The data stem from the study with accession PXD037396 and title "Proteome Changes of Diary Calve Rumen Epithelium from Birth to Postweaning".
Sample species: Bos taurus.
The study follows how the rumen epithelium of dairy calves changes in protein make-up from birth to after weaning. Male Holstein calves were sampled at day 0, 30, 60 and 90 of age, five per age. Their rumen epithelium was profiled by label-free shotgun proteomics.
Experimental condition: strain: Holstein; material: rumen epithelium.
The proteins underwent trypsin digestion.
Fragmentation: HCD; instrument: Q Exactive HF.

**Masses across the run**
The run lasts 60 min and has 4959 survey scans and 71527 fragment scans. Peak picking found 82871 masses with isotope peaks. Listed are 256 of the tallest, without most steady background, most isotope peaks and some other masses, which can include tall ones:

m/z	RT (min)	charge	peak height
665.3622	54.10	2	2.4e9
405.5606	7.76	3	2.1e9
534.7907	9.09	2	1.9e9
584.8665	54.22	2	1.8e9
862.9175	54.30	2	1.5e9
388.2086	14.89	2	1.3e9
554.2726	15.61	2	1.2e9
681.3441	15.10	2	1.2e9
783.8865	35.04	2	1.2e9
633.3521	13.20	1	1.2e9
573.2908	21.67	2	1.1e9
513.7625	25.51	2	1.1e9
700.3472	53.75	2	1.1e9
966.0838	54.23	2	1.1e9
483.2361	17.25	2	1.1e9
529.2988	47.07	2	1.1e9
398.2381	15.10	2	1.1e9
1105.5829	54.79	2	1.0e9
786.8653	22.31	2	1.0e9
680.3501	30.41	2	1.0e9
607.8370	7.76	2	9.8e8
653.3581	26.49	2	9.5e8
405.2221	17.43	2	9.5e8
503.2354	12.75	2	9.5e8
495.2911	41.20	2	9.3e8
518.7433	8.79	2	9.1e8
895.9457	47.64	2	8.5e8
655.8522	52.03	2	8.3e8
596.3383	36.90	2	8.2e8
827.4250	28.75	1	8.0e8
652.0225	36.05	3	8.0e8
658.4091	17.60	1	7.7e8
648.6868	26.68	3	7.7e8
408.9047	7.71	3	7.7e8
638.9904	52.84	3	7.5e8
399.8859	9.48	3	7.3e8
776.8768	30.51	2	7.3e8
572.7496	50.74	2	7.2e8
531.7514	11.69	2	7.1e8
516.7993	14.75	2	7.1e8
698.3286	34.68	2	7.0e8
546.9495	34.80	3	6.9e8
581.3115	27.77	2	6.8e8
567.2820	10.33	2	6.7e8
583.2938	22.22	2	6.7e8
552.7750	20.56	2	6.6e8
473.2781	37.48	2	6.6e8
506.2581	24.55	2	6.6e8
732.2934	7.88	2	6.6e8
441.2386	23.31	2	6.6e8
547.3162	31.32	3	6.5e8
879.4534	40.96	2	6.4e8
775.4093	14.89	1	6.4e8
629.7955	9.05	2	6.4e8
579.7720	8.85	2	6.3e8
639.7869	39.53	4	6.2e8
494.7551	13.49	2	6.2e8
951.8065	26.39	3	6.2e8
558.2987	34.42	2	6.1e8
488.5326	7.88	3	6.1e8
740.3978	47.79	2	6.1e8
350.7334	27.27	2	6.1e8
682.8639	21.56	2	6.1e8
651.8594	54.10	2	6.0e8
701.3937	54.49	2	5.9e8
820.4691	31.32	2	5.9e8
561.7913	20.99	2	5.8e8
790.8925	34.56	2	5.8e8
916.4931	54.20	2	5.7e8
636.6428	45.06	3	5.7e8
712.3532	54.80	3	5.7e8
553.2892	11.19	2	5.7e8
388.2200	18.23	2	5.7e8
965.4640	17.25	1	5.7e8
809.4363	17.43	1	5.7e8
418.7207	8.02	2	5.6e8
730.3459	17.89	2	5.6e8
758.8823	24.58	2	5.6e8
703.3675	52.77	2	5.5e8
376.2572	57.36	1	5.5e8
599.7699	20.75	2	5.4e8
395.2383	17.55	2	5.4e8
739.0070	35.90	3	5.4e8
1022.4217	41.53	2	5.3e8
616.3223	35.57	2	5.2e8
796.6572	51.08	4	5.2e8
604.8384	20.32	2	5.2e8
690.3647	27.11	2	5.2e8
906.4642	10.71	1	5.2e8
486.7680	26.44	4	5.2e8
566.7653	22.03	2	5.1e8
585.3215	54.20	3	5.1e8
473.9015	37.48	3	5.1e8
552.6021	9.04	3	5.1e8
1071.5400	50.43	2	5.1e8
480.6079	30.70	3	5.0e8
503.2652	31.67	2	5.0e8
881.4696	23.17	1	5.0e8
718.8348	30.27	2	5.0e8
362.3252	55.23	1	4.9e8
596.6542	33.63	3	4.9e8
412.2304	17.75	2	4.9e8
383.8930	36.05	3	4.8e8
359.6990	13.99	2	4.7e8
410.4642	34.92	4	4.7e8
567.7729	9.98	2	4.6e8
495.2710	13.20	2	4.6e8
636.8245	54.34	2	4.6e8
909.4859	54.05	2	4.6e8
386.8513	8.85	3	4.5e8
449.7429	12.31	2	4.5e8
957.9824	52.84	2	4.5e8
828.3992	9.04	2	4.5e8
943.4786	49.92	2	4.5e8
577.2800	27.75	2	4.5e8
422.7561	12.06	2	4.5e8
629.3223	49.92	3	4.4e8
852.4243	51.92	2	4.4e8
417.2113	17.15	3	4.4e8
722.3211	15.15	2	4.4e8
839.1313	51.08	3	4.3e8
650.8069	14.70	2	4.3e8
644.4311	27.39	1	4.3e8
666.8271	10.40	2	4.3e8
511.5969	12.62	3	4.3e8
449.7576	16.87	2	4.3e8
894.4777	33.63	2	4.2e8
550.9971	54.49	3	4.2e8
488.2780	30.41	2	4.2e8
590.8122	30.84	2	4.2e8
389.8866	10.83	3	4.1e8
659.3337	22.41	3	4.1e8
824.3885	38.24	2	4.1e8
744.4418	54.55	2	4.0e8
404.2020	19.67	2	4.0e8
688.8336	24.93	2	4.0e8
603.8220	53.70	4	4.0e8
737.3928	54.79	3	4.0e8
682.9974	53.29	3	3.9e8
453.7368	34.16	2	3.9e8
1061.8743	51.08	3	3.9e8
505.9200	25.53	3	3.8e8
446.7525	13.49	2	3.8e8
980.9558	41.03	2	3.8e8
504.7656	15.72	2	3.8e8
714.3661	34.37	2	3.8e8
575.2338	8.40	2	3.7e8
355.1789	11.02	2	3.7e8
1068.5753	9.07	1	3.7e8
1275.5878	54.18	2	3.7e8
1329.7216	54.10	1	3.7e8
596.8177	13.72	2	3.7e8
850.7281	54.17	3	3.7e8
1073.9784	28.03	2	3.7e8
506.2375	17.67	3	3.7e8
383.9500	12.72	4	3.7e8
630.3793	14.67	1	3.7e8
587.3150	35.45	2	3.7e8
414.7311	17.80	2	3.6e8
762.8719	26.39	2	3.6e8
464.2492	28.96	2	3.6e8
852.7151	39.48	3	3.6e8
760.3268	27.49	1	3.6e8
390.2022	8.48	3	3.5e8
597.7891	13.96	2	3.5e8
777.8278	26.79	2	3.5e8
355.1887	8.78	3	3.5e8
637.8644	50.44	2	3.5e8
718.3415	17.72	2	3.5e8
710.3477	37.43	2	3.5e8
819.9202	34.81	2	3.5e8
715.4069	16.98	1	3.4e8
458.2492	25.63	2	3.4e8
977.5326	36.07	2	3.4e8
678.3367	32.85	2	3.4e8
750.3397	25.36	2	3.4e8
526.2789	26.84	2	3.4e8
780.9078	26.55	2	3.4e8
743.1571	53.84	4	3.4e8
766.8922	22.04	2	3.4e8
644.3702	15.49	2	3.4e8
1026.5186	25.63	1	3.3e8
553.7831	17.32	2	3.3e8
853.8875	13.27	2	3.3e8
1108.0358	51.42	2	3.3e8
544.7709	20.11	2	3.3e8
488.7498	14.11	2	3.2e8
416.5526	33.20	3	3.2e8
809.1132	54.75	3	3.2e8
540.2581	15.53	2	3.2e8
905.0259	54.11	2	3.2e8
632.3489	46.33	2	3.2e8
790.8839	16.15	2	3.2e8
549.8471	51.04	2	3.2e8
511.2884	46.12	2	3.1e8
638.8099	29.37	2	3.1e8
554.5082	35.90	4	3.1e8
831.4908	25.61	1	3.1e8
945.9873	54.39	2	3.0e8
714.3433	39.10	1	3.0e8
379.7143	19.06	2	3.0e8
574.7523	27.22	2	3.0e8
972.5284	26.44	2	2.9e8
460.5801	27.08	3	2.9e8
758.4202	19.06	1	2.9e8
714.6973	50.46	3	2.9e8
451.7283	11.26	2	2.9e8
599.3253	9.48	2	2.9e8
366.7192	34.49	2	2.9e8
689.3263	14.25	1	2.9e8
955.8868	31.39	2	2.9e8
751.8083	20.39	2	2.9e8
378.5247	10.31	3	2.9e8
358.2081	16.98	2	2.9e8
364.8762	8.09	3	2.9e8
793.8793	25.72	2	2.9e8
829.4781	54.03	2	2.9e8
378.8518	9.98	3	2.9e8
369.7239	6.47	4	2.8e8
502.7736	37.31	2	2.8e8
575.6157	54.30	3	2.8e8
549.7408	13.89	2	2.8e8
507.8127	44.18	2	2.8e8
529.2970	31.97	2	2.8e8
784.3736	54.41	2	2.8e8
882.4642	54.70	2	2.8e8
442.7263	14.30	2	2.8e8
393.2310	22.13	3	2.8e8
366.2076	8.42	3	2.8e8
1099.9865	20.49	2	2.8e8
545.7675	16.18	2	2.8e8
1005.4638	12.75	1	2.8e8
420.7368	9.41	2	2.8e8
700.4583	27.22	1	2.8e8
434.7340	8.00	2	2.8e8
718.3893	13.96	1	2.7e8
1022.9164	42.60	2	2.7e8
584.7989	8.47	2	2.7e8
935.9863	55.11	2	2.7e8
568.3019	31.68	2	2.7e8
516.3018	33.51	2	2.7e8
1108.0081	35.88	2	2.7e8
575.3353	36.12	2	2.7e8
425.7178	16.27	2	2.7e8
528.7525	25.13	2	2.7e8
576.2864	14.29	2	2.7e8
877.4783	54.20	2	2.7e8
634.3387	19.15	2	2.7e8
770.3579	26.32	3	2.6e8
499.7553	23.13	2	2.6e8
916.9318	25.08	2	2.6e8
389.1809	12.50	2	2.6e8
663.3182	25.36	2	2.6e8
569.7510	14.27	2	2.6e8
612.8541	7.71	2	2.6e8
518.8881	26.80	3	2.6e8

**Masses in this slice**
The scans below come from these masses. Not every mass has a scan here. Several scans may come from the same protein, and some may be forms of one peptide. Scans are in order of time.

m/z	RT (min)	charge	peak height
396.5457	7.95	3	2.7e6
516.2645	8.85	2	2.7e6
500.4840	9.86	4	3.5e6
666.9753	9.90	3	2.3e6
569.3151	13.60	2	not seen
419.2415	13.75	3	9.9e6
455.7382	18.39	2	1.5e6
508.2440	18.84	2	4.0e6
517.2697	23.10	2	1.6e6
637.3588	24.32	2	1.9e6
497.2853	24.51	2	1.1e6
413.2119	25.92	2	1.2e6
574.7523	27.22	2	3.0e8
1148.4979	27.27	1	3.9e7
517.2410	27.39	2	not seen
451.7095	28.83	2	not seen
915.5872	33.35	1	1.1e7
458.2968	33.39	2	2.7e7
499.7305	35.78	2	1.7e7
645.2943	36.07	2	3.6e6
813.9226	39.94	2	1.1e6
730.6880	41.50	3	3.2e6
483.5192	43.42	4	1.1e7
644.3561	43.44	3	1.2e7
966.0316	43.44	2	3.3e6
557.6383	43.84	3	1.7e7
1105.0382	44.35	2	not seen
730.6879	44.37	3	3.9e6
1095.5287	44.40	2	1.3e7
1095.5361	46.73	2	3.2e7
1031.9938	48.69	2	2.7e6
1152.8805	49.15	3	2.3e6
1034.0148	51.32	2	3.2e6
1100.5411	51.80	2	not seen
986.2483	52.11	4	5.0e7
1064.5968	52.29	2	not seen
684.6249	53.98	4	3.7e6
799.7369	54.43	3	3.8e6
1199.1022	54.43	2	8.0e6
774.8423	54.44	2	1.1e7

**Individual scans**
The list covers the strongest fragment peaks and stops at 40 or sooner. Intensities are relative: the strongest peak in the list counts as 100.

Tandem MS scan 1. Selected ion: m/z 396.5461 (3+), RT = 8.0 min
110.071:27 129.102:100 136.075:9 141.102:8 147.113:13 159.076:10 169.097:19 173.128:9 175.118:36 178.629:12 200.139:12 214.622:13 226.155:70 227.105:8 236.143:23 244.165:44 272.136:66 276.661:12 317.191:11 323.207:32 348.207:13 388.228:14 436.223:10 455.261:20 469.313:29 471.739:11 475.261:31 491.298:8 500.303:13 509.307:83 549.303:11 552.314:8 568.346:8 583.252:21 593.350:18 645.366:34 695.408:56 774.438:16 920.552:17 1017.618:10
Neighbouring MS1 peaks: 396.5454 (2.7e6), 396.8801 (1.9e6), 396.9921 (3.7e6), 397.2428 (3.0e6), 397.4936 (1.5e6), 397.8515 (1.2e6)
Ion assignments:
  175.118 y(1)
  214.622 b(3)^2
  272.136 b(4)^2
  317.191 y(3)
  388.228 y(4)
  436.223 b(8)^2
  471.739 b(9)^2
  475.261 y(5)
  583.252 b(5)-NH3
  645.366 y(7)
Matches:
1) RRDDGLSAAAR [secure]
Protein: Small EDRK-rich factor 2 (SERF2, A0AAA9U0T8)

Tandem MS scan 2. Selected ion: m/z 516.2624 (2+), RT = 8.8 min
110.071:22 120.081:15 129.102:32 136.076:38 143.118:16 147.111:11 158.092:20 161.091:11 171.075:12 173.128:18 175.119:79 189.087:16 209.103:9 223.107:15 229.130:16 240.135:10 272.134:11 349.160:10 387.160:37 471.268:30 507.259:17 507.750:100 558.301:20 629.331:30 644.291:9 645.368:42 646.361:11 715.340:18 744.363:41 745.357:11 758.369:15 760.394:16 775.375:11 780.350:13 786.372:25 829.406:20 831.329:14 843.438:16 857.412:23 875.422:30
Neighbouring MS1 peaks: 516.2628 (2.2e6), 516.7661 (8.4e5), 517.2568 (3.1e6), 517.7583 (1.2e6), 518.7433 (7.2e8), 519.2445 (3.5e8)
Ion assignments:
  158.092 y(1)-NH3
  175.119 y(1)
  229.130 y(2)-NH3
  272.134 b(2)
  387.160 b(3)
  507.259 p-H2O^2
  507.750 p-NH3^2
  645.368 y(7)
  715.340 b(7)
  760.394 y(8)
  786.372 b(8)
  857.412 b(9)
  875.422 y(9)
Matches:
1) RDDGLSAAAR [secure]
Protein: Small EDRK-rich factor 2 (SERF2, A0AAA9U0T8)

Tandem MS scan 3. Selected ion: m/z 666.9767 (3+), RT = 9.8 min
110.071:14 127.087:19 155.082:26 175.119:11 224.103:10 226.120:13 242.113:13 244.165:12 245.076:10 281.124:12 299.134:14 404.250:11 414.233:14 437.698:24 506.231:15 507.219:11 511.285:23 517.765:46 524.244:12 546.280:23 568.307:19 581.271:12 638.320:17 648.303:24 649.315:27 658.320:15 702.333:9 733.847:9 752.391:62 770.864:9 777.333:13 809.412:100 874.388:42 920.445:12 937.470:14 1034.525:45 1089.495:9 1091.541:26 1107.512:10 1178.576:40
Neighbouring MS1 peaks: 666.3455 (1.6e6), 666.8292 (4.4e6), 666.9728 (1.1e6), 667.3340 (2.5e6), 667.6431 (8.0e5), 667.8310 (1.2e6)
Ion assignments:
  110.071 imm(H)
  175.119 y(1)
  245.076 b(2)
  437.698 y(8)^2
  506.231 y(9)^2
  648.303 y(6)
  702.333 y(12)^2
  770.864 y(13)^2
  777.333 y(7)
  874.388 y(8)
  1107.512 b(9)-H2O
Matches:
1) EDITHTYKHPEGSEAER [secure]
Protein: Protein-glutamine gamma-glutamyltransferase K (TGM1, F1MBB7)

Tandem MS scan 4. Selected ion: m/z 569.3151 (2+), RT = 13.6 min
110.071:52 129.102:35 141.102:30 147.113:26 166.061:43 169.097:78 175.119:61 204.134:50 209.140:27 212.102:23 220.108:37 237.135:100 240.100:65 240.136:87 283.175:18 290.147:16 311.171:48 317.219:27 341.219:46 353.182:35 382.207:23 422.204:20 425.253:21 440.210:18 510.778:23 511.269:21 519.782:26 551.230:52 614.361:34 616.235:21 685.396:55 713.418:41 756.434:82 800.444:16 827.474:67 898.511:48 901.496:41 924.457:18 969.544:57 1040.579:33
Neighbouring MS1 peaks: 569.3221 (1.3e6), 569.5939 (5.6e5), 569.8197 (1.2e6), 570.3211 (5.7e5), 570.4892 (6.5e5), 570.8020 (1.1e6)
Ion assignments:
  110.071 imm(H)
  129.102 y(1)-H2O
  147.113 y(1)
  204.134 y(2)
  209.140 a(2)
  237.135 b(2)
  317.219 y(3)
  510.778 y(10)-H2O^2
  511.269 y(10)-NH3^2
  519.782 y(10)^2
  713.418 y(7)
  800.444 y(8)
  901.496 y(9)
Matches:
1) VHTSPN[+0.9840]AIIGK [probable]
Protein: Protein-glutamine gamma-glutamyltransferase K (TGM1, F1MBB7)

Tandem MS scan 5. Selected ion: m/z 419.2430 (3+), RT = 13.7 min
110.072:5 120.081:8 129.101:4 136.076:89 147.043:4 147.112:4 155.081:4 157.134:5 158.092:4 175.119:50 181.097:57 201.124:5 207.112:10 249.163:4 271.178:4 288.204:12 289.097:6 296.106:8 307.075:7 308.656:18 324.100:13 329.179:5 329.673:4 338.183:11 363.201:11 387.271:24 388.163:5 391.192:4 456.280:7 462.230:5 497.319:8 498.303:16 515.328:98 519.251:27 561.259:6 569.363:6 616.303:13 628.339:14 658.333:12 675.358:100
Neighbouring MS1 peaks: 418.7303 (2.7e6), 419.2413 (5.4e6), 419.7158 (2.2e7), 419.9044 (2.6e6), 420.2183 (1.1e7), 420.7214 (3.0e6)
Ion assignments:
  158.092 y(1)-NH3
  175.119 y(1)
  308.656 y(6)^2
  391.192 y(3)
  456.280 b(4)
  462.230 y(4)
  519.251 y(5)
  569.363 b(5)
  616.303 y(6)
Matches:
1) KEVVLAPGASER [probable]
Protein: Protein-glutamine gamma-glutamyltransferase K (TGM1, F1MBB7)

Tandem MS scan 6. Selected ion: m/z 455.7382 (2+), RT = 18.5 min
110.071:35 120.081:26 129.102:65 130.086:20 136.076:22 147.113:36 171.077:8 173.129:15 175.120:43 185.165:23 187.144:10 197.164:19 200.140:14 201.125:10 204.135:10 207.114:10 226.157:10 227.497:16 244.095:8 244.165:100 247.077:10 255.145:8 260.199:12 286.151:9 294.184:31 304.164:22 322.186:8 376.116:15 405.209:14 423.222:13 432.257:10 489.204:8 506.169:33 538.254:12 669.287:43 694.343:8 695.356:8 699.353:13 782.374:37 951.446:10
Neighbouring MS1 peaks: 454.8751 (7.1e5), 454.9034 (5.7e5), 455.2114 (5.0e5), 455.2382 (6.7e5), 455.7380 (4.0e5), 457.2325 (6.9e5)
Ion assignments:
  120.081 imm(F)
  129.102 y(1)-H2O
  130.086 y(1)-NH3
  147.113 y(1)
  294.184 y(2)
  376.116 internal MDE
  405.209 y(3)-H2O
  423.222 y(3)
  489.204 internal IMDE
  538.254 y(4)
  669.287 y(5)
  782.374 y(6)
Matches:
1) KIMDEFK [secure]
Protein: Vigilin (HDLBP, A0A3Q1NND0)

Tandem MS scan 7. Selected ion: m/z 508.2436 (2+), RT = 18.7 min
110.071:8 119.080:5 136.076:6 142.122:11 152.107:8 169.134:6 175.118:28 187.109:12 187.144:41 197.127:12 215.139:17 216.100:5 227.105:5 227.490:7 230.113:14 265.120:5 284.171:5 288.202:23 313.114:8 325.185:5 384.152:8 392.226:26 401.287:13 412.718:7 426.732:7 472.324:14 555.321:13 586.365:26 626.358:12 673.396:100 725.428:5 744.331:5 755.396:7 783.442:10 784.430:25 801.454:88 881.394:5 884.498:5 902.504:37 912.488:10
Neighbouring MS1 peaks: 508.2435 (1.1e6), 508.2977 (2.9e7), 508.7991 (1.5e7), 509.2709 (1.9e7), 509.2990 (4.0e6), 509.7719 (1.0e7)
Ion assignments:
  110.071 imm(H)
  175.118 y(1)
  288.202 y(2)
Matches:
1) C[+57.0215]GEMLHIR [probable]
Protein: Aquaporin-3 (AQP3, Q08DE6)
Likely also present: LTQSNAILR, charge 2, m/z 508.30; its peaks: b(2) 215.139, y(3) 401.287, y(4) 472.324, y(5) 586.365, y(6) 673.396, y(7) 801.454, y(8) 902.504

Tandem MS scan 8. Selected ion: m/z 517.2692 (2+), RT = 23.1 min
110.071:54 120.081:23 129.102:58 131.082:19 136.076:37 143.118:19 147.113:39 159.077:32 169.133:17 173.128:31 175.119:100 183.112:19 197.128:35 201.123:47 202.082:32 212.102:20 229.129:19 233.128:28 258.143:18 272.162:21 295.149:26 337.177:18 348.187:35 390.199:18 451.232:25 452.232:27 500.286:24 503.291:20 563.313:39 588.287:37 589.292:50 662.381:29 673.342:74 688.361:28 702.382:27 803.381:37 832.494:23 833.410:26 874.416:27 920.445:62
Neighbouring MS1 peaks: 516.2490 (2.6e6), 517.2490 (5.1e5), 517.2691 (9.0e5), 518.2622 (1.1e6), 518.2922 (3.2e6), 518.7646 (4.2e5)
Ion assignments:
  129.102 y(1)-H2O
  147.113 y(1)
  173.128 a(2)
  183.112 b(2)-H2O
  201.123 b(2)
  258.143 y(2)-H2O
  390.199 y(3)
  503.291 y(4)
  702.382 y(6)
  833.410 y(7)
  920.445 y(8)
Matches:
1) ISMAQLNEK [secure]
Protein: ATP-dependent RNA helicase A (DHX9, Q28141)

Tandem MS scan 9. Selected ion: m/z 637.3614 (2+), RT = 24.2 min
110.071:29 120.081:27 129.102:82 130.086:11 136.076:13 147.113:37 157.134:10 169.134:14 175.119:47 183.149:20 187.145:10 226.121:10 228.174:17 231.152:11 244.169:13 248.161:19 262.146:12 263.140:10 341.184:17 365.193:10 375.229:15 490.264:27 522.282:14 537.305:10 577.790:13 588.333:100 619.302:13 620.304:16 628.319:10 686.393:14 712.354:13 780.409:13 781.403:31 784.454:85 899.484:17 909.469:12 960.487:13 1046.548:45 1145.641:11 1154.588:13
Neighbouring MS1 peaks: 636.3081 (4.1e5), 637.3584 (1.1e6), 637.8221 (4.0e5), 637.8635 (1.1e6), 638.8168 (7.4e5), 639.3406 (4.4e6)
Ion assignments:
  120.081 imm(F)
  129.102 y(1)-H2O
  130.086 y(1)-NH3
  147.113 y(1)
  228.174 b(2)
  248.161 y(2)
  341.184 internal VPSG
  490.264 b(4)
  537.305 internal PVPSGV
  588.333 y(6)
  686.393 b(6)
  784.454 y(8)
  899.484 y(9)
  909.469 b(9)-H2O
  1046.548 y(10)
  1145.641 y(11)
Matches:
1) KVFDPVPSGVTK [secure]
Protein: ATP-dependent RNA helicase A (DHX9, Q28141)

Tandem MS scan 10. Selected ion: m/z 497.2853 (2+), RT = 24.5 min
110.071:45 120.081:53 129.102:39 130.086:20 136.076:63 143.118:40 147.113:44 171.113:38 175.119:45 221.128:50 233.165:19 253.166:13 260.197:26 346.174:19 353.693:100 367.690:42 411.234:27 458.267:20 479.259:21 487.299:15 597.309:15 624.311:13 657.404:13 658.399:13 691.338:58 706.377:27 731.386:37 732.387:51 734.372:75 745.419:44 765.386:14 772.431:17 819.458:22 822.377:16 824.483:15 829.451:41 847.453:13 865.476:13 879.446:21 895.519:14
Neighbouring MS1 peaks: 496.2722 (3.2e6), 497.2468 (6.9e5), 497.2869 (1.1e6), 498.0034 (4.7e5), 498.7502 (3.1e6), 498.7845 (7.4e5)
Ion assignments:
  110.071 imm(H)
  129.102 y(1)-H2O
  130.086 y(1)-NH3
  147.113 y(1)
  260.197 y(2)
  367.690 b(5)^2
  411.234 b(3)
  597.309 b(4)
  706.377 a(5)
  734.372 b(5)
  819.458 a(6)
  829.451 b(6)-H2O
  847.453 b(6)
Matches:
1) [+26.0157]-IRDWHLK [outside chance]
Protein: IF rod domain-containing protein (KRT13, A0A3Q1LJB2), if the peptide is right

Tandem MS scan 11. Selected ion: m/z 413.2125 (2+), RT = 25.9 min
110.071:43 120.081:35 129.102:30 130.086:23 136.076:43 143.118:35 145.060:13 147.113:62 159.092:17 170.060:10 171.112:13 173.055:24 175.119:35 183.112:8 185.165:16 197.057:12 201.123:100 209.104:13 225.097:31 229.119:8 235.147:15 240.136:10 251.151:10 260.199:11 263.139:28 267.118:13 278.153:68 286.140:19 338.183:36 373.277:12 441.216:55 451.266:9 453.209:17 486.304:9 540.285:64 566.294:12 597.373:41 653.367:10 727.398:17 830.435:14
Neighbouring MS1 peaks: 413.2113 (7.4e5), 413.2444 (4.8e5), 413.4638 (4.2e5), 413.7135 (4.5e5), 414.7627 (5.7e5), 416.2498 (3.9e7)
Ion assignments:
  129.102 y(1)-H2O
  130.086 y(1)-NH3
  136.076 imm(Y)
  145.060 a(2)
  147.113 y(1)
  173.055 b(2)
  278.153 y(2)
  286.140 b(3)
  441.216 y(3)
  540.285 y(4)
  653.367 y(5)
Matches:
1) N[+0.9840]GLVYMK [secure]
Protein: Protein-glutamine gamma-glutamyltransferase K (TGM1, F1MBB7)

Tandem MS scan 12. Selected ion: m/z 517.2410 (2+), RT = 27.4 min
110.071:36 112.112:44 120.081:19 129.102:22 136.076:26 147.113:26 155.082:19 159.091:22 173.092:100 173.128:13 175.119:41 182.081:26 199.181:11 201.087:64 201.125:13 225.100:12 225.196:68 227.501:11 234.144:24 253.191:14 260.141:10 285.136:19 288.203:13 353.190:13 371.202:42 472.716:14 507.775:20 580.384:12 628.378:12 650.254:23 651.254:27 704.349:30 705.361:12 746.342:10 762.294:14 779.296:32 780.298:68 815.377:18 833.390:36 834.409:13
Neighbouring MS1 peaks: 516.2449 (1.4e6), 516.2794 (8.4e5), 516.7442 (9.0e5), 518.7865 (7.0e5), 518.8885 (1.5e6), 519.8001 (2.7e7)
Ion assignments:
  110.071 imm(H)
  120.081 imm(F)
  129.102 y(1)-H2O
  147.113 y(1)
  159.091 imm(W)
  173.092 a(2)
  201.087 b(2)
  234.144 y(2)
  285.136 internal FH
  353.190 y(3)-H2O
  371.202 y(3)
  472.716 y(7)-H2O^2
  704.349 y(5)
  815.377 y(6)-H2O
  833.390 y(6)
Matches:
1) AEEWFHSK [secure]
Protein: IF rod domain-containing protein (KRT13, A0A3Q1LJB2)

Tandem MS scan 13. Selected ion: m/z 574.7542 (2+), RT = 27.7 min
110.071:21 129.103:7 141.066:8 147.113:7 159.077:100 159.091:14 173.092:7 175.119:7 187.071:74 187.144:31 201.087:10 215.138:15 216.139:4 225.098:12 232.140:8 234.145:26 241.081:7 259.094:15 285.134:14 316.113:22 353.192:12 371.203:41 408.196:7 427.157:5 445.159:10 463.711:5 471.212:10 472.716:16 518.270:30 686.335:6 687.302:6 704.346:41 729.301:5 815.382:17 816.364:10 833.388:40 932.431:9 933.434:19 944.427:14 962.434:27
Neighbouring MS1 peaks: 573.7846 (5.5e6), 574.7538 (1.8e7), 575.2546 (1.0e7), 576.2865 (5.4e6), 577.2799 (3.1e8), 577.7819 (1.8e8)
Relative to scan 12, the neutral mass is about 115.03 Da heavier. Recurring here: that scan's y(1), y(2), y(3), y(5) and y(6). Shifted by that mass: that scan's b(2) to 316.113 (b(3) here).
Ion assignments:
  110.071 imm(H)
  129.103 y(1)-H2O
  147.113 y(1)
  159.077 a(2)
  159.091 imm(W)
  173.092 internal AE-CO
  187.071 b(2)
  201.087 internal AE
  225.098 internal HS
  234.145 y(2)
  241.081 internal EE-H2O
  259.094 internal EE
  285.134 internal FH
  316.113 b(3)
  353.192 y(3)-H2O
  371.203 y(3)
  408.196 y(6)-H2O^2
  445.159 b(4)
  471.212 internal WFH
  472.716 y(7)-H2O^2
  518.270 y(4)
  686.335 y(5)-H2O
  704.346 y(5)
  815.382 y(6)-H2O
  816.364 y(6)-NH3
  833.388 y(6)
  944.427 y(7)-H2O
  962.434 y(7)
Matches:
1) DAEEWFHSK [secure]
Protein: IF rod domain-containing protein (KRT13, A0A3Q1LJB2)

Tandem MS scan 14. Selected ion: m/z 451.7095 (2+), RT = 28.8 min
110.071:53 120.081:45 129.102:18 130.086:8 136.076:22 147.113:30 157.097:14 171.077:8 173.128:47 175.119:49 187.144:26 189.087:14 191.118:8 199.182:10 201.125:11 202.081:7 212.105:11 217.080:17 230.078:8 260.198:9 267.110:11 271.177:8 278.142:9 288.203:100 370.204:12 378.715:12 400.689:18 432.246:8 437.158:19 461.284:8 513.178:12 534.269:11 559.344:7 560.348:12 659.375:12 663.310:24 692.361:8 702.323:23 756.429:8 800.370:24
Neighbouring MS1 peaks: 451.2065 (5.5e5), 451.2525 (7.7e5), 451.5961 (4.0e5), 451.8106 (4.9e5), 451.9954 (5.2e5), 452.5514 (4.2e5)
Ion assignments: no ion series assigned
Matches: no peptide assigned

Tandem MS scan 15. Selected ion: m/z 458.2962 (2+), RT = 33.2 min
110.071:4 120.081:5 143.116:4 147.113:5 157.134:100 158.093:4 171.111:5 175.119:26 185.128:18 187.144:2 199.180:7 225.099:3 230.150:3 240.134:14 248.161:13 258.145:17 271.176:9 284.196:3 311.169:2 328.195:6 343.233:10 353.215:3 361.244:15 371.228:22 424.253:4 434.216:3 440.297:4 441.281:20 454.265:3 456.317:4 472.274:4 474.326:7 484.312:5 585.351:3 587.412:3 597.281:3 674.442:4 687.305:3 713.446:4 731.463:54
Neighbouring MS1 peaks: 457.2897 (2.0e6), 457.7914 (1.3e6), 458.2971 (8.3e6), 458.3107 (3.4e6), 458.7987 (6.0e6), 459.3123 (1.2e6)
Ion assignments:
  143.116 internal IG-CO
  147.113 y(1)
  157.134 a(2)
  171.111 internal IG
  185.128 b(2)
  230.150 y(2)-H2O
  240.134 internal IGS-H2O
  248.161 y(2)
  258.145 internal IGS
  311.169 b(4)-H2O
  343.233 y(3)-H2O
  361.244 y(3)
  371.228 internal IGSL
  424.253 b(5)-H2O
  456.317 y(4)-H2O
  474.326 y(4)
  587.412 y(5)
  674.442 y(6)
  713.446 y(7)-H2O
  731.463 y(7)
Matches:
1) AIGSLIITK [secure]
Protein: Protein-glutamine gamma-glutamyltransferase K (TGM1, F1MBB7)

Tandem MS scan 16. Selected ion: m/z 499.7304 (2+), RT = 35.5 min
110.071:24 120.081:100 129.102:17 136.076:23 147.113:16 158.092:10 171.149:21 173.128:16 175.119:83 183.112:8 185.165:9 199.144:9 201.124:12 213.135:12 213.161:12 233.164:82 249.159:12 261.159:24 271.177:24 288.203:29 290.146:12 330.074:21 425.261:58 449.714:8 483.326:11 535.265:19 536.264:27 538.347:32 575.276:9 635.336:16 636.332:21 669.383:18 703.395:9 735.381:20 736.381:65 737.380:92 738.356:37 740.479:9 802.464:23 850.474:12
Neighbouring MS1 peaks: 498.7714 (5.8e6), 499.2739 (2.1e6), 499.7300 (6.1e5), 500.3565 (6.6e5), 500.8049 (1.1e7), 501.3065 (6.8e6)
Ion assignments:
  110.071 imm(H)
  158.092 y(1)-NH3
  175.119 y(1)
  261.159 y(4)-NH3^2
  271.177 y(2)-NH3
  288.203 y(2)
  330.074 b(3)
  425.261 y(3)
  538.347 y(4)
  669.383 y(5)
Matches:
1) C[+39.9949]GEMLHIR [favoured]
Protein: Aquaporin-3 (AQP3, Q08DE6), if the peptide is right

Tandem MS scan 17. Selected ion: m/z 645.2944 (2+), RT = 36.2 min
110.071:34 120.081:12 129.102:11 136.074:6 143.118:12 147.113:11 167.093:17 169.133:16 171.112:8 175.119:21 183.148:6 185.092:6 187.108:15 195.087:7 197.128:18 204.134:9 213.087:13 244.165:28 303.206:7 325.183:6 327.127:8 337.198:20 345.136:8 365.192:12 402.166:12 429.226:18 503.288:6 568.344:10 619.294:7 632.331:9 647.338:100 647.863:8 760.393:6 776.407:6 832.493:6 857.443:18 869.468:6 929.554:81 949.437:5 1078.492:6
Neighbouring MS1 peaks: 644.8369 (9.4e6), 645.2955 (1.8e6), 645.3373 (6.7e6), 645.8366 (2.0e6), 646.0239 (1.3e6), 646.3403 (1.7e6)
Ion assignments: no ion series assigned
Matches: none found

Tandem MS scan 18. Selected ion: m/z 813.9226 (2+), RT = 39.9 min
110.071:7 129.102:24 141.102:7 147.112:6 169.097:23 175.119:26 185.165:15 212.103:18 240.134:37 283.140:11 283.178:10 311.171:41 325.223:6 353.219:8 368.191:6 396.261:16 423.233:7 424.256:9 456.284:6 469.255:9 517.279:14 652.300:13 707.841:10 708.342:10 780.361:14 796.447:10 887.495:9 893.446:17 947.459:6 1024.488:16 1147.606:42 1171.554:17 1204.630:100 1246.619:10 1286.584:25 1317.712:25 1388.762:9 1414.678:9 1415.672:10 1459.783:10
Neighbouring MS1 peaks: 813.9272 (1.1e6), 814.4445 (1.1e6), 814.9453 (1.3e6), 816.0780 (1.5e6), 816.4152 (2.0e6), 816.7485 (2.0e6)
Ion assignments:
  175.119 y(1)
  185.165 a(2)
  423.233 y(3)
  456.284 b(4)
  652.300 y(6)
  707.841 y(12)^2
  708.342 y(12)^2 isotope
  780.361 y(7)
  893.446 y(8)
  1024.488 y(9)
  1171.554 y(10)
  1286.584 y(11)
  1414.678 y(12)
  1415.672 y(12) isotope
Matches:
1) VIKDFMIQGGDFTR [secure]
Protein: Peptidyl-prolyl cis-trans isomerase B (PPIB, P80311) (or a close relative)
Likely also present: APAAIGPYSQAVLVDR, charge 2, m/z 814.44; its peaks: b(2) 169.097, b(3) 240.134, b(4) 311.171, b(5) 424.256, y(8) 887.495, y(10) 1147.606, y(11) 1204.630, y(12) 1317.712, y(14) 1459.783

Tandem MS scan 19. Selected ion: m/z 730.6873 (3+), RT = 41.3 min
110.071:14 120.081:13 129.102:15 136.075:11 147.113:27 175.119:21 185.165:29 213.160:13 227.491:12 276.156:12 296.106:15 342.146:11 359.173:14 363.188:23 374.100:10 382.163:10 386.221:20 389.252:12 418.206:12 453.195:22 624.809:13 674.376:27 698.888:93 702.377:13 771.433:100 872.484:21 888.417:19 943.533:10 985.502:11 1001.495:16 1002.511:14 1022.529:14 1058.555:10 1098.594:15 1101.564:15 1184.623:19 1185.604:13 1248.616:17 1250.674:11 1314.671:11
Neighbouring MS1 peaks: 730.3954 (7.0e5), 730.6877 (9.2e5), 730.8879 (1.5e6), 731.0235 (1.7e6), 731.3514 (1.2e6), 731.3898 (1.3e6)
Ion assignments:
  175.119 y(1)
  342.146 b(3)-NH3
  359.173 b(3)
  386.221 y(7)^2
  389.252 y(3)
  674.376 y(6)
  771.433 y(7)
  872.484 y(8)
  943.533 y(9)
  1058.555 y(10)
Matches:
1) QMVGQVNVEM[+15.9949]DATPGIDLTR [probable]
Protein: IF rod domain-containing protein (KRT13, A0A3Q1LJB2)

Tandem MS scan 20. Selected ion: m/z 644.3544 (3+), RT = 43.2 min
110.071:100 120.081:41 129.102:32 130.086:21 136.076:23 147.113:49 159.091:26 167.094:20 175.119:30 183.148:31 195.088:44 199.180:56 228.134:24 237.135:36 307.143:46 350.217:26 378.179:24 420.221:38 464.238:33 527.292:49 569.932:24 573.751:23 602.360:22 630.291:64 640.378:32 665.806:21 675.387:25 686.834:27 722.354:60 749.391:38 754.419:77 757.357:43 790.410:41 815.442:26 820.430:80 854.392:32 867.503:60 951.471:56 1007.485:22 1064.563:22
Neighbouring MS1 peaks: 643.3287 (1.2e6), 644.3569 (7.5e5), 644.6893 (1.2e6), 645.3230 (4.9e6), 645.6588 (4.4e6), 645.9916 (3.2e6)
Ion assignments:
  110.071 imm(H)
  129.102 y(1)-H2O
  130.086 y(1)-NH3
  147.113 y(1)
  167.094 internal GH-CO
  195.088 internal GH
  228.134 internal LN
  237.135 b(2)
  350.217 b(3)
  527.292 y(5)
  640.378 y(6)
  749.391 b(7)
  754.419 y(7)
  820.430 b(8)
  867.503 y(8)
  951.471 b(9)
  1064.563 b(10)
Matches:
1) VHLVDQGAMLLNISGHVK [secure]
Protein: Protein-glutamine gamma-glutamyltransferase K (TGM1, F1MBB7)

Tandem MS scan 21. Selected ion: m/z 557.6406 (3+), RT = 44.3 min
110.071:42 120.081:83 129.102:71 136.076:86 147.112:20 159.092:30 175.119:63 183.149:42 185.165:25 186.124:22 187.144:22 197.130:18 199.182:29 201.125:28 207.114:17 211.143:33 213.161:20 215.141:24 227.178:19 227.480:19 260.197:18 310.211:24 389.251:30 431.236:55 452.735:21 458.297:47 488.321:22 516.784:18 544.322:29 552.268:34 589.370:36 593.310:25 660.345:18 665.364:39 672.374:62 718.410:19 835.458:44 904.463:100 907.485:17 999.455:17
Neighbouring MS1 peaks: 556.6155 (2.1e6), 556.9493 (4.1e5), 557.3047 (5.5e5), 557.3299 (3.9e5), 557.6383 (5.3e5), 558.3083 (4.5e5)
Ion assignments:
  175.119 y(1)
  186.124 y(3)-H2O^2
  199.182 a(2)
  227.178 b(2)
  389.251 y(3)
  488.321 y(4)
  589.370 y(5)
  718.410 y(6)
Matches:
1) ILNVGDIGGNETVTLR [probable]
Protein: Protein-glutamine gamma-glutamyltransferase K (TGM1, F1MBB7)

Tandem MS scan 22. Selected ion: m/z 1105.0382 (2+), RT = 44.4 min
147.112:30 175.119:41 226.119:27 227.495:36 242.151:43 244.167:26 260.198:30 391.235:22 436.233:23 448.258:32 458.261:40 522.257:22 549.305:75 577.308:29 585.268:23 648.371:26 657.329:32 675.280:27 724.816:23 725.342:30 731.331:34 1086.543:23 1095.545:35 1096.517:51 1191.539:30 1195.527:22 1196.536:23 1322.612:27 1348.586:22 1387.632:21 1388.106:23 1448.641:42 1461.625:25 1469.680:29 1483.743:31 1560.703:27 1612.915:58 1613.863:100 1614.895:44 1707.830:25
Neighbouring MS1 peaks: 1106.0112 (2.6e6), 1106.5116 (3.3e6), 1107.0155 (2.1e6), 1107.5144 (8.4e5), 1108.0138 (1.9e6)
Ion assignments:
  147.112 y(1)
  260.198 y(2)
  391.235 y(3)
  448.258 y(4)
  549.305 y(5)
  648.371 y(6)
  731.331 b(13)^2
  1095.545 p-H2O^2
  1461.625 b(13)
  1483.743 y(13)
  1560.703 b(14)
  1707.830 y(15)
Matches:
1) TGTLQSHFC[+57.0215]NSDLVVTGMIK at M+1 [probable]
Protein: Procollagen C-endopeptidase enhancer (PCOLCE, Q2HJB6)

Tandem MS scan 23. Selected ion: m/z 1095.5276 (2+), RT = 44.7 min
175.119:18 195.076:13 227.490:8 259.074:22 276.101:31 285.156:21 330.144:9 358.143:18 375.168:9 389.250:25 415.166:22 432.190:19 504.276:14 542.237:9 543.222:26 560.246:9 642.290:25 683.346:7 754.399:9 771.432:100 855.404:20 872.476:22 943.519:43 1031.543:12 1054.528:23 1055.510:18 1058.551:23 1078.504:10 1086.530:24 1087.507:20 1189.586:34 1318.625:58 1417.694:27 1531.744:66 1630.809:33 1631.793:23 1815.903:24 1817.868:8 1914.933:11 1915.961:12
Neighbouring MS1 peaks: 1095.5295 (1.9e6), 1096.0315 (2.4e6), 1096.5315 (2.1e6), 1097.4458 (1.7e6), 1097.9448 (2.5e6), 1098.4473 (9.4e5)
The same neutral mass as scan 19, in a different charge state, but 3 min later. A modification may sit on another residue here, which would move the fragments between the two sites. Shared peaks include scan 19's y(1), y(3), y(7), y(8), y(9) and y(10).
Ion assignments:
  175.119 y(1)
  259.074 b(2)-NH3
  276.101 b(2)
  285.156 internal VGQ
  358.143 b(3)-NH3
  375.168 b(3)
  389.250 y(3)
  415.166 b(4)-NH3
  432.190 b(4)
  504.276 y(4)
  542.237 b(5)-H2O
  543.222 b(5)-NH3
  560.246 b(5)
  642.290 b(6)-NH3
  754.399 y(7)-NH3
  771.432 y(7)
  855.404 b(8)-NH3
  872.476 y(8)
  943.519 y(9)
  1058.551 y(10)
  1086.530 p-H2O^2
  1189.586 y(11)
  1318.625 y(12)
  1417.694 y(13)
  1531.744 y(14)
  1630.809 y(15)
  1815.903 y(17)
  1914.933 y(18)
Matches:
1) QM[+15.9949]VGQVNVEMDATPGIDLTR [secure]
Protein: IF rod domain-containing protein (KRT13, A0A3Q1LJB2)

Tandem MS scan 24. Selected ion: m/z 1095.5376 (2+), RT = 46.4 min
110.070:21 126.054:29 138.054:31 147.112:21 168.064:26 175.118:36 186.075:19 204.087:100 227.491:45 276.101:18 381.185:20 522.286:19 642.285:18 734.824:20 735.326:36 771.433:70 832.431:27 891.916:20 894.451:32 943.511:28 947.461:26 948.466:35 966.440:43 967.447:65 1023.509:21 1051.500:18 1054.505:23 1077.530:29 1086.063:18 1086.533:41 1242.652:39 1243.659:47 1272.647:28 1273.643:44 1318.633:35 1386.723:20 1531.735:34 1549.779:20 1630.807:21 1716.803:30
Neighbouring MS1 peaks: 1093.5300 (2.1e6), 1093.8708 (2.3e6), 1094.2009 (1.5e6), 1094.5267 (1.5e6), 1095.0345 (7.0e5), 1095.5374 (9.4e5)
Same precursor as scan 23, but 2 min later. Recurring here: that scan's b(2), y(1), y(7), y(9), y(12), y(14) and y(15).
Ion assignments:
  175.118 y(1)
  276.101 b(2)
  642.285 b(6)-NH3
  771.433 y(7)
  943.511 y(9)
  1086.533 p-H2O^2
  1318.633 y(12)
  1531.735 y(14)
  1630.807 y(15)
Matches:
1) QM[+15.9949]VGQVNVEMDATPGIDLTR [probable]
Protein: IF rod domain-containing protein (KRT13, A0A3Q1LJB2)

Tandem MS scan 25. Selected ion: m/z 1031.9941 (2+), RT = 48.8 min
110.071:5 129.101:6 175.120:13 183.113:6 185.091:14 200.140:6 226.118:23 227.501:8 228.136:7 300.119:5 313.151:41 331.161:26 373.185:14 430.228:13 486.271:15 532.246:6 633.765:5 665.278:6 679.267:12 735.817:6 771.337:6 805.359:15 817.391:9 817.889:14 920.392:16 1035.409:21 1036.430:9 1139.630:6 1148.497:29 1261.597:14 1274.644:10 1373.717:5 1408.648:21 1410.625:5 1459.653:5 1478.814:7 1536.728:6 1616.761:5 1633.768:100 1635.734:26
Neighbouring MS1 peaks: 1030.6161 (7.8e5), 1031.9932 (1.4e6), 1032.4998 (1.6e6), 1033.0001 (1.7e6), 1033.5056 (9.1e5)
Ion assignments:
  175.120 y(1)
  185.091 b(2)-H2O
  200.140 internal QV-CO
  226.118 internal PQ
  228.136 internal QV
  313.151 b(3)-H2O
  331.161 b(3)
  373.185 internal PQF
  430.228 b(4)
  486.271 internal PQFI
  532.246 y(4)
  805.359 y(6)
  817.391 y(13)^2
  817.889 y(13)^2 isotope
  920.392 y(7)
  1035.409 y(8)
  1148.497 y(9)
  1261.597 y(10)
  1408.648 y(11)
  1536.728 y(12)
  1616.761 y(13)-NH3
  1633.768 y(13)
Matches:
1) TTQVPQFILDDC[+57.0215]IQNDR [secure]
Protein: ATP-dependent RNA helicase A (DHX9, Q28141)

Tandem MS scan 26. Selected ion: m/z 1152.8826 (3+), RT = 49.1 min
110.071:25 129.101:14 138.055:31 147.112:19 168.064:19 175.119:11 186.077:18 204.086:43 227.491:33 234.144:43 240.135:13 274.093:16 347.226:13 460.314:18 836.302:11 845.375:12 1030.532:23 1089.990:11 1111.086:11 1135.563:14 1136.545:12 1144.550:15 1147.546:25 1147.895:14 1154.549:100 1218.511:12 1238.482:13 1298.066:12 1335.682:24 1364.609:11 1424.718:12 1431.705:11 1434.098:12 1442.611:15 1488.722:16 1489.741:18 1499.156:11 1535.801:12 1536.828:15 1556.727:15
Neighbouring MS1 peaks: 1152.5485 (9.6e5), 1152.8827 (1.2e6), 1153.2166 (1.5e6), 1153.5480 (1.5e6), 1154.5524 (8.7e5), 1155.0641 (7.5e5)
Ion assignments:
  110.071 imm(H)
  129.101 y(1)-H2O
  147.112 y(1)
  234.144 y(2)
  240.135 b(2)-H2O
  347.226 y(3)
  460.314 y(4)
  836.302 b(7)
  1089.990 b(19)^2
  1238.482 b(10)
  1298.066 b(25)^2
  1335.682 y(15)
  1434.098 b(28)-NH3^2
  1442.611 b(28)^2
  1499.156 b(29)^2
  1535.801 y(17)
  1556.727 y(30)^2
Matches:
1) KESESC[+57.0215]DC[+57.0215]LQ[+0.9840]GFQLTHSLGGGTGSGMGTLLISK [uncertain]
2) KESESC[+57.0215]DC[+57.0215]LQGFQLTHSLGGGTGSGMGTLLISK at M+1 [outside chance]
3) KESESC[+57.0215]DC[+57.0215]LQGFQ[+0.9840]LTHSLGGGTGSGMGTLLISK [outside chance]
Protein: Tubulin beta-2B chain (TUBB2B, Q6B856)

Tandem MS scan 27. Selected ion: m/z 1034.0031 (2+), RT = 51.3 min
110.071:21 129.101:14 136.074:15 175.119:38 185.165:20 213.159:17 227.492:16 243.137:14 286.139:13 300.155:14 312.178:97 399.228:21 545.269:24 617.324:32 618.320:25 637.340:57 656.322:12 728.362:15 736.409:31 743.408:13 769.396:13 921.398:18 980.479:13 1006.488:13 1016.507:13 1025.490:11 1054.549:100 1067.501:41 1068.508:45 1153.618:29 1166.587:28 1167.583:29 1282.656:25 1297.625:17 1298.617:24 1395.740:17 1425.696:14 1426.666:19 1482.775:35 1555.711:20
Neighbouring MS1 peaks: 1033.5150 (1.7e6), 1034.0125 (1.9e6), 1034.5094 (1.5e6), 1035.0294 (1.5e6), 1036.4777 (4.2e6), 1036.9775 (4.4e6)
Ion assignments:
  110.071 imm(H)
  175.119 y(1)
  185.165 a(2)
  213.159 b(2)
  243.137 internal EL
  286.139 internal VGE
  300.155 internal GEL
  312.178 y(2)
  399.228 b(4)
  637.340 y(5)
  736.409 y(6)
  980.479 y(8)
  1025.490 p-NH3^2
  1067.501 y(9)
  1068.508 y(9) isotope
  1166.587 y(10)
  1167.583 y(10) isotope
  1297.625 y(11)
  1298.617 y(11) isotope
  1426.666 y(12)
  1555.711 y(13)
Matches:
1) IVGELEQ[+0.9840]MVSEDVPLDHR [probable]
Protein: Vigilin (HDLBP, A0A3Q1NND0)

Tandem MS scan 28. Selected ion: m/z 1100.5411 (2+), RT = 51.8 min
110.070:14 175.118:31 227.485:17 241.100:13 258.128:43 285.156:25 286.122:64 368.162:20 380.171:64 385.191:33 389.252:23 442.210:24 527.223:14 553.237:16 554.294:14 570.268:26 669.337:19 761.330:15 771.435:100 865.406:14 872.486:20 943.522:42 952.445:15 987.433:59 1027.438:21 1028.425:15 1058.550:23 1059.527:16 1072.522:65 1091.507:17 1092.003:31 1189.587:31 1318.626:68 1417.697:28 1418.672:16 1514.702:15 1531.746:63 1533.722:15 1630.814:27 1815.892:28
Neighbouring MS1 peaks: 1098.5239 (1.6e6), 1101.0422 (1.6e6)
Relative to scan 24, this peptide measures about 10.01 Da heavier. The peaks in common include that scan's y(1), y(7), y(9), y(12), y(14) and y(15).
Ion assignments:
  175.118 y(1)
  258.128 a(2)
  285.156 internal VGQ
  286.122 b(2)
  368.162 b(3)-NH3
  385.191 b(3)
  389.252 y(3)
  442.210 b(4)
  553.237 b(5)-NH3
  570.268 b(5)
  669.337 b(6)
  771.435 y(7)
  872.486 y(8)
  943.522 y(9)
  1058.550 y(10)
  1189.587 y(11)
  1318.626 y(12)
  1417.697 y(13)
  1514.702 y(14)-NH3
  1531.746 y(14)
  1630.814 y(15)
  1815.892 y(17)
Matches:
1) [+26.0157]-QMVGQVNVEMDATPGIDLTR [probable]
Protein: IF rod domain-containing protein (KRT13, A0A3Q1LJB2)

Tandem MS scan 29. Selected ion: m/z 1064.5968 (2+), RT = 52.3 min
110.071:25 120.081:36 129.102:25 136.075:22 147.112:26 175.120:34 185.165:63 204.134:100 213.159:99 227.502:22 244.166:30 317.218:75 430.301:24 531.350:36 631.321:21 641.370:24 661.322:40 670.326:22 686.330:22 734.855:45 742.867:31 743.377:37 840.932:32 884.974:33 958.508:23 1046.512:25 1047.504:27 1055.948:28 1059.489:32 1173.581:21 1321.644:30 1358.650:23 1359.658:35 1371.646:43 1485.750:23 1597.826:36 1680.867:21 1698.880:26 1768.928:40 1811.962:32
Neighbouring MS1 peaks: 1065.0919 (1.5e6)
Ion assignments:
  120.081 imm(F)
  129.102 y(1)-H2O
  147.112 y(1)
  185.165 a(2)
  204.134 y(2)
  213.159 b(2)
  317.218 y(3)
  430.301 y(4)
  531.350 y(5)
  686.330 b(12)^2
  742.867 b(13)^2
  840.932 b(15)-H2O^2
  884.974 y(16)^2
  958.508 y(17)^2
  1371.646 b(12)
  1597.826 b(14)
  1680.867 b(15)-H2O
  1698.880 b(15)
  1768.928 y(16)
  1811.962 b(16)
Matches:
1) IVFPAAEDREQDLITIIGK [probable]
Protein: Vigilin (HDLBP, A0A3Q1NND0)

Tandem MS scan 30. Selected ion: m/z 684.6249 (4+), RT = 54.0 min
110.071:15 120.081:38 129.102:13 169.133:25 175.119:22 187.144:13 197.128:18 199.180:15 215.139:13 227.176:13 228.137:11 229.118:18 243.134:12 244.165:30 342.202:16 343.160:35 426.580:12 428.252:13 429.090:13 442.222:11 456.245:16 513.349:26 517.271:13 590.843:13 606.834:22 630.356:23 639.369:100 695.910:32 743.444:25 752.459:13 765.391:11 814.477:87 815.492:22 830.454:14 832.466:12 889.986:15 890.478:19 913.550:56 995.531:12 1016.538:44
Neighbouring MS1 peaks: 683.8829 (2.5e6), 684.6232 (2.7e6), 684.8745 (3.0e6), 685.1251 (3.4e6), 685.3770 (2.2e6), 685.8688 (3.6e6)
Ion assignments:
  175.119 y(1)
  426.580 y(11)^3
  513.349 y(4)
  590.843 y(10)^2
  630.356 y(11)-H2O^2
  639.369 y(11)^2
  695.910 y(12)^2
  743.444 y(13)-H2O^2
  752.459 y(13)^2
  832.466 y(14)^2
  889.986 y(15)^2
  995.531 b(19)-NH3^2
Matches:
1) ASGTTLLEALDC[+57.0215]ILPPTRPTDKPLR [probable]
Protein: Elongation factor 1-alpha 1 (EEF1A1, P68103)

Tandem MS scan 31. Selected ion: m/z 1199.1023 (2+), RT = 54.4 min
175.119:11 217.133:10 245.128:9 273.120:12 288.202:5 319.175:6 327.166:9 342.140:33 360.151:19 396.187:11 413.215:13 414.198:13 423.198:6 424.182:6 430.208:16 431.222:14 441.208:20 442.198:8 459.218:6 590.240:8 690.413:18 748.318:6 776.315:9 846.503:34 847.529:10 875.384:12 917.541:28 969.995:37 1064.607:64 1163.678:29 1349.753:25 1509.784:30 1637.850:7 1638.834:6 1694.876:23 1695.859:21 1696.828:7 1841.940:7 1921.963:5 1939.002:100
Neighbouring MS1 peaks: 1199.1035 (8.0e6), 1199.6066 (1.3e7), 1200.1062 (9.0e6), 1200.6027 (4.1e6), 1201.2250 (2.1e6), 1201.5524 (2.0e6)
Ion assignments:
  175.119 y(1)
  217.133 internal PF-CO
  245.128 internal PF
  273.120 b(3)
  288.202 y(2)
  342.140 b(4)-H2O
  360.151 b(4)
  430.208 internal PFGQ
  431.222 a(5)
  441.208 b(5)-H2O
  459.218 b(5)
  590.240 internal PFGQC[+57.0215]
  690.413 y(6)
  776.315 internal PFGQC[+57.0215]W
  846.503 y(8)
  917.541 y(9)
  969.995 y(17)^2
  1064.607 y(10)
  1163.678 y(11)
  1349.753 y(12)
  1509.784 y(13)
  1637.850 y(14)
  1694.876 y(15)
  1841.940 y(16)
  1921.963 y(17)-NH3
  1939.002 y(17)
Matches:
1) TGNSVPFGQC[+57.0215]WVFAGVTTTVLR [secure]
Protein: Protein-glutamine gamma-glutamyltransferase K (TGM1, F1MBB7)

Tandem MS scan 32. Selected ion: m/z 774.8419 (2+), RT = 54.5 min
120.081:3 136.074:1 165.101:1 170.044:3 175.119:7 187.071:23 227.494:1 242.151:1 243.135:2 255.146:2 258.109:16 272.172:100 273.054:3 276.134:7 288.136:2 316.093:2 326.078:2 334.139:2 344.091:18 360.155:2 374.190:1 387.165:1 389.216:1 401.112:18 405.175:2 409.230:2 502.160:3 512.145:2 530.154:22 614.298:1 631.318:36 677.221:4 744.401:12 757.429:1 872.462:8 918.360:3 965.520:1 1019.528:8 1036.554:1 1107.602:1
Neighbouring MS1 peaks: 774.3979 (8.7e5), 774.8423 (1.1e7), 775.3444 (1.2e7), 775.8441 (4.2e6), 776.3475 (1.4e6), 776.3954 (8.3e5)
Ion assignments:
  120.081 imm(F)
  175.119 y(1)
  187.071 internal GE
  242.151 internal QL
  255.146 y(2)-NH3
  258.109 internal EAG
  272.172 y(2)
  273.054 b(2)
  276.134 internal FQ
  316.093 a(3)
  326.078 b(3)-H2O
  334.139 internal GEF
  344.091 b(3)
  360.155 internal PFD
  387.165 internal EFQ-H2O
  389.216 internal FQL
  401.112 b(4)
  405.175 internal EFQ
  502.160 a(5)
  512.145 b(5)-H2O
  530.154 b(5)
  614.298 y(5)-NH3
  631.318 y(5)
  677.221 b(6)
  744.401 y(6)
  872.462 y(7)
  918.360 b(8)
  1019.528 y(8)
Matches:
1) C[+39.9949]EAGEFQLPFDPR [favoured]
Protein: Protein-glutamine gamma-glutamyltransferase K (TGM1, F1MBB7), if the peptide is right

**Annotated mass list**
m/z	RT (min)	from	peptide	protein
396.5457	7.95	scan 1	RRDDGLSAAAR	SERF2
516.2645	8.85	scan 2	RDDGLSAAAR	SERF2
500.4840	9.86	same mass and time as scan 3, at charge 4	EDITHTYKHPEGSEAER	TGM1
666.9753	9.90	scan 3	EDITHTYKHPEGSEAER	TGM1
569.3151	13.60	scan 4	VHTSPN[+0.9840]AIIGK	TGM1
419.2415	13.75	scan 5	KEVVLAPGASER	TGM1
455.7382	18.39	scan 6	KIMDEFK	HDLBP
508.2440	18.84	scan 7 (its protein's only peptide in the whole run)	C[+57.0215]GEMLHIR	AQP3 (rests on one peptide)
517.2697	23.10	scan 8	ISMAQLNEK	DHX9
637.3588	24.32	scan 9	KVFDPVPSGVTK	DHX9
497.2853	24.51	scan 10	[+26.0157]-IRDWHLK (only a guess)	KRT13, if the peptide is right
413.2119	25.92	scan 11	N[+0.9840]GLVYMK	TGM1
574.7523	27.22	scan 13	DAEEWFHSK	KRT13
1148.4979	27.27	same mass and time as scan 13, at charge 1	DAEEWFHSK	KRT13
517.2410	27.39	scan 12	AEEWFHSK	KRT13
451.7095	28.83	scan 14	unknown	-
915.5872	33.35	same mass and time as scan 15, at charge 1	AIGSLIITK	TGM1
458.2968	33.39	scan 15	AIGSLIITK	TGM1
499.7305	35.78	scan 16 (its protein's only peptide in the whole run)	C[+39.9949]GEMLHIR (uncertain)	AQP3, if the peptide is right (rests on one peptide)
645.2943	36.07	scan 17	unknown	-
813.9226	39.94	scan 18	VIKDFMIQGGDFTR	PPIB (or a close relative)
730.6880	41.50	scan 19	QMVGQVNVEM[+15.9949]DATPGIDLTR	KRT13
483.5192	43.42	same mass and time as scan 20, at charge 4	VHLVDQGAMLLNISGHVK	TGM1
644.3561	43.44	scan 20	VHLVDQGAMLLNISGHVK	TGM1
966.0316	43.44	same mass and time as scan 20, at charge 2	VHLVDQGAMLLNISGHVK	TGM1
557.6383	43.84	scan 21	ILNVGDIGGNETVTLR	TGM1
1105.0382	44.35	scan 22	TGTLQSHFC[+57.0215]NSDLVVTGMIK at M+1	PCOLCE
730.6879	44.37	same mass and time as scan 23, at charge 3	QM[+15.9949]VGQVNVEMDATPGIDLTR	KRT13
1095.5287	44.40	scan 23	QM[+15.9949]VGQVNVEMDATPGIDLTR	KRT13
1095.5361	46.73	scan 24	QM[+15.9949]VGQVNVEMDATPGIDLTR	KRT13
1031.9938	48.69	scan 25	TTQVPQFILDDC[+57.0215]IQNDR	DHX9
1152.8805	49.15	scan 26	KESESC[+57.0215]DC[+57.0215]LQ[+0.9840]GFQLTHSLGGGTGSGMGTLLISK (modification uncertain)	TUBB2B
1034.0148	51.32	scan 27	IVGELEQ[+0.9840]MVSEDVPLDHR	HDLBP
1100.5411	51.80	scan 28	[+26.0157]-QMVGQVNVEMDATPGIDLTR	KRT13
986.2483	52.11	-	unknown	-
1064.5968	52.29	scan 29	IVFPAAEDREQDLITIIGK	HDLBP
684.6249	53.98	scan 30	ASGTTLLEALDC[+57.0215]ILPPTRPTDKPLR	EEF1A1
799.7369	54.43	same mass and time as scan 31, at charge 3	TGNSVPFGQC[+57.0215]WVFAGVTTTVLR	TGM1
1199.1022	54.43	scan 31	TGNSVPFGQC[+57.0215]WVFAGVTTTVLR	TGM1
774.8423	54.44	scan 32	C[+39.9949]EAGEFQLPFDPR (uncertain)	TGM1, if the peptide is right

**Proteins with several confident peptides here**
- Scans 1 and 2: 2 peptides of Small EDRK-rich factor 2 (SERF2, A0AAA9U0T8). These scans cover residues 26-36 of its 133 residues.
- Scans 3, 4, 5, 11, 15, 20, 21 and 31: 8 peptides of Protein-glutamine gamma-glutamyltransferase K (TGM1, F1MBB7). These scans cover residues 240-250, 399-420, 513-519, 553-561, 569-585, 665-676, 688-705 and 769-784 of its 847 residues. Scan 32 may belong here too.
- Scans 6, 27 and 29: 3 peptides of Vigilin (HDLBP, A0A3Q1NND0). These scans cover residues 761-779, 1120-1137 and 1152-1158 of its 1268 residues.
- Scans 8, 9 and 25: 3 peptides of ATP-dependent RNA helicase A (DHX9, Q28141). These scans cover residues 415-431, 619-627 and 694-705 of its 1287 residues.
- Scans 12, 13, 19, 23, 24 and 28: 3 peptides of IF rod domain-containing protein (KRT13, A0A3Q1LJB2). These scans cover residues 249-268 and 287-295 of its 415 residues. Scan 10 may belong here too.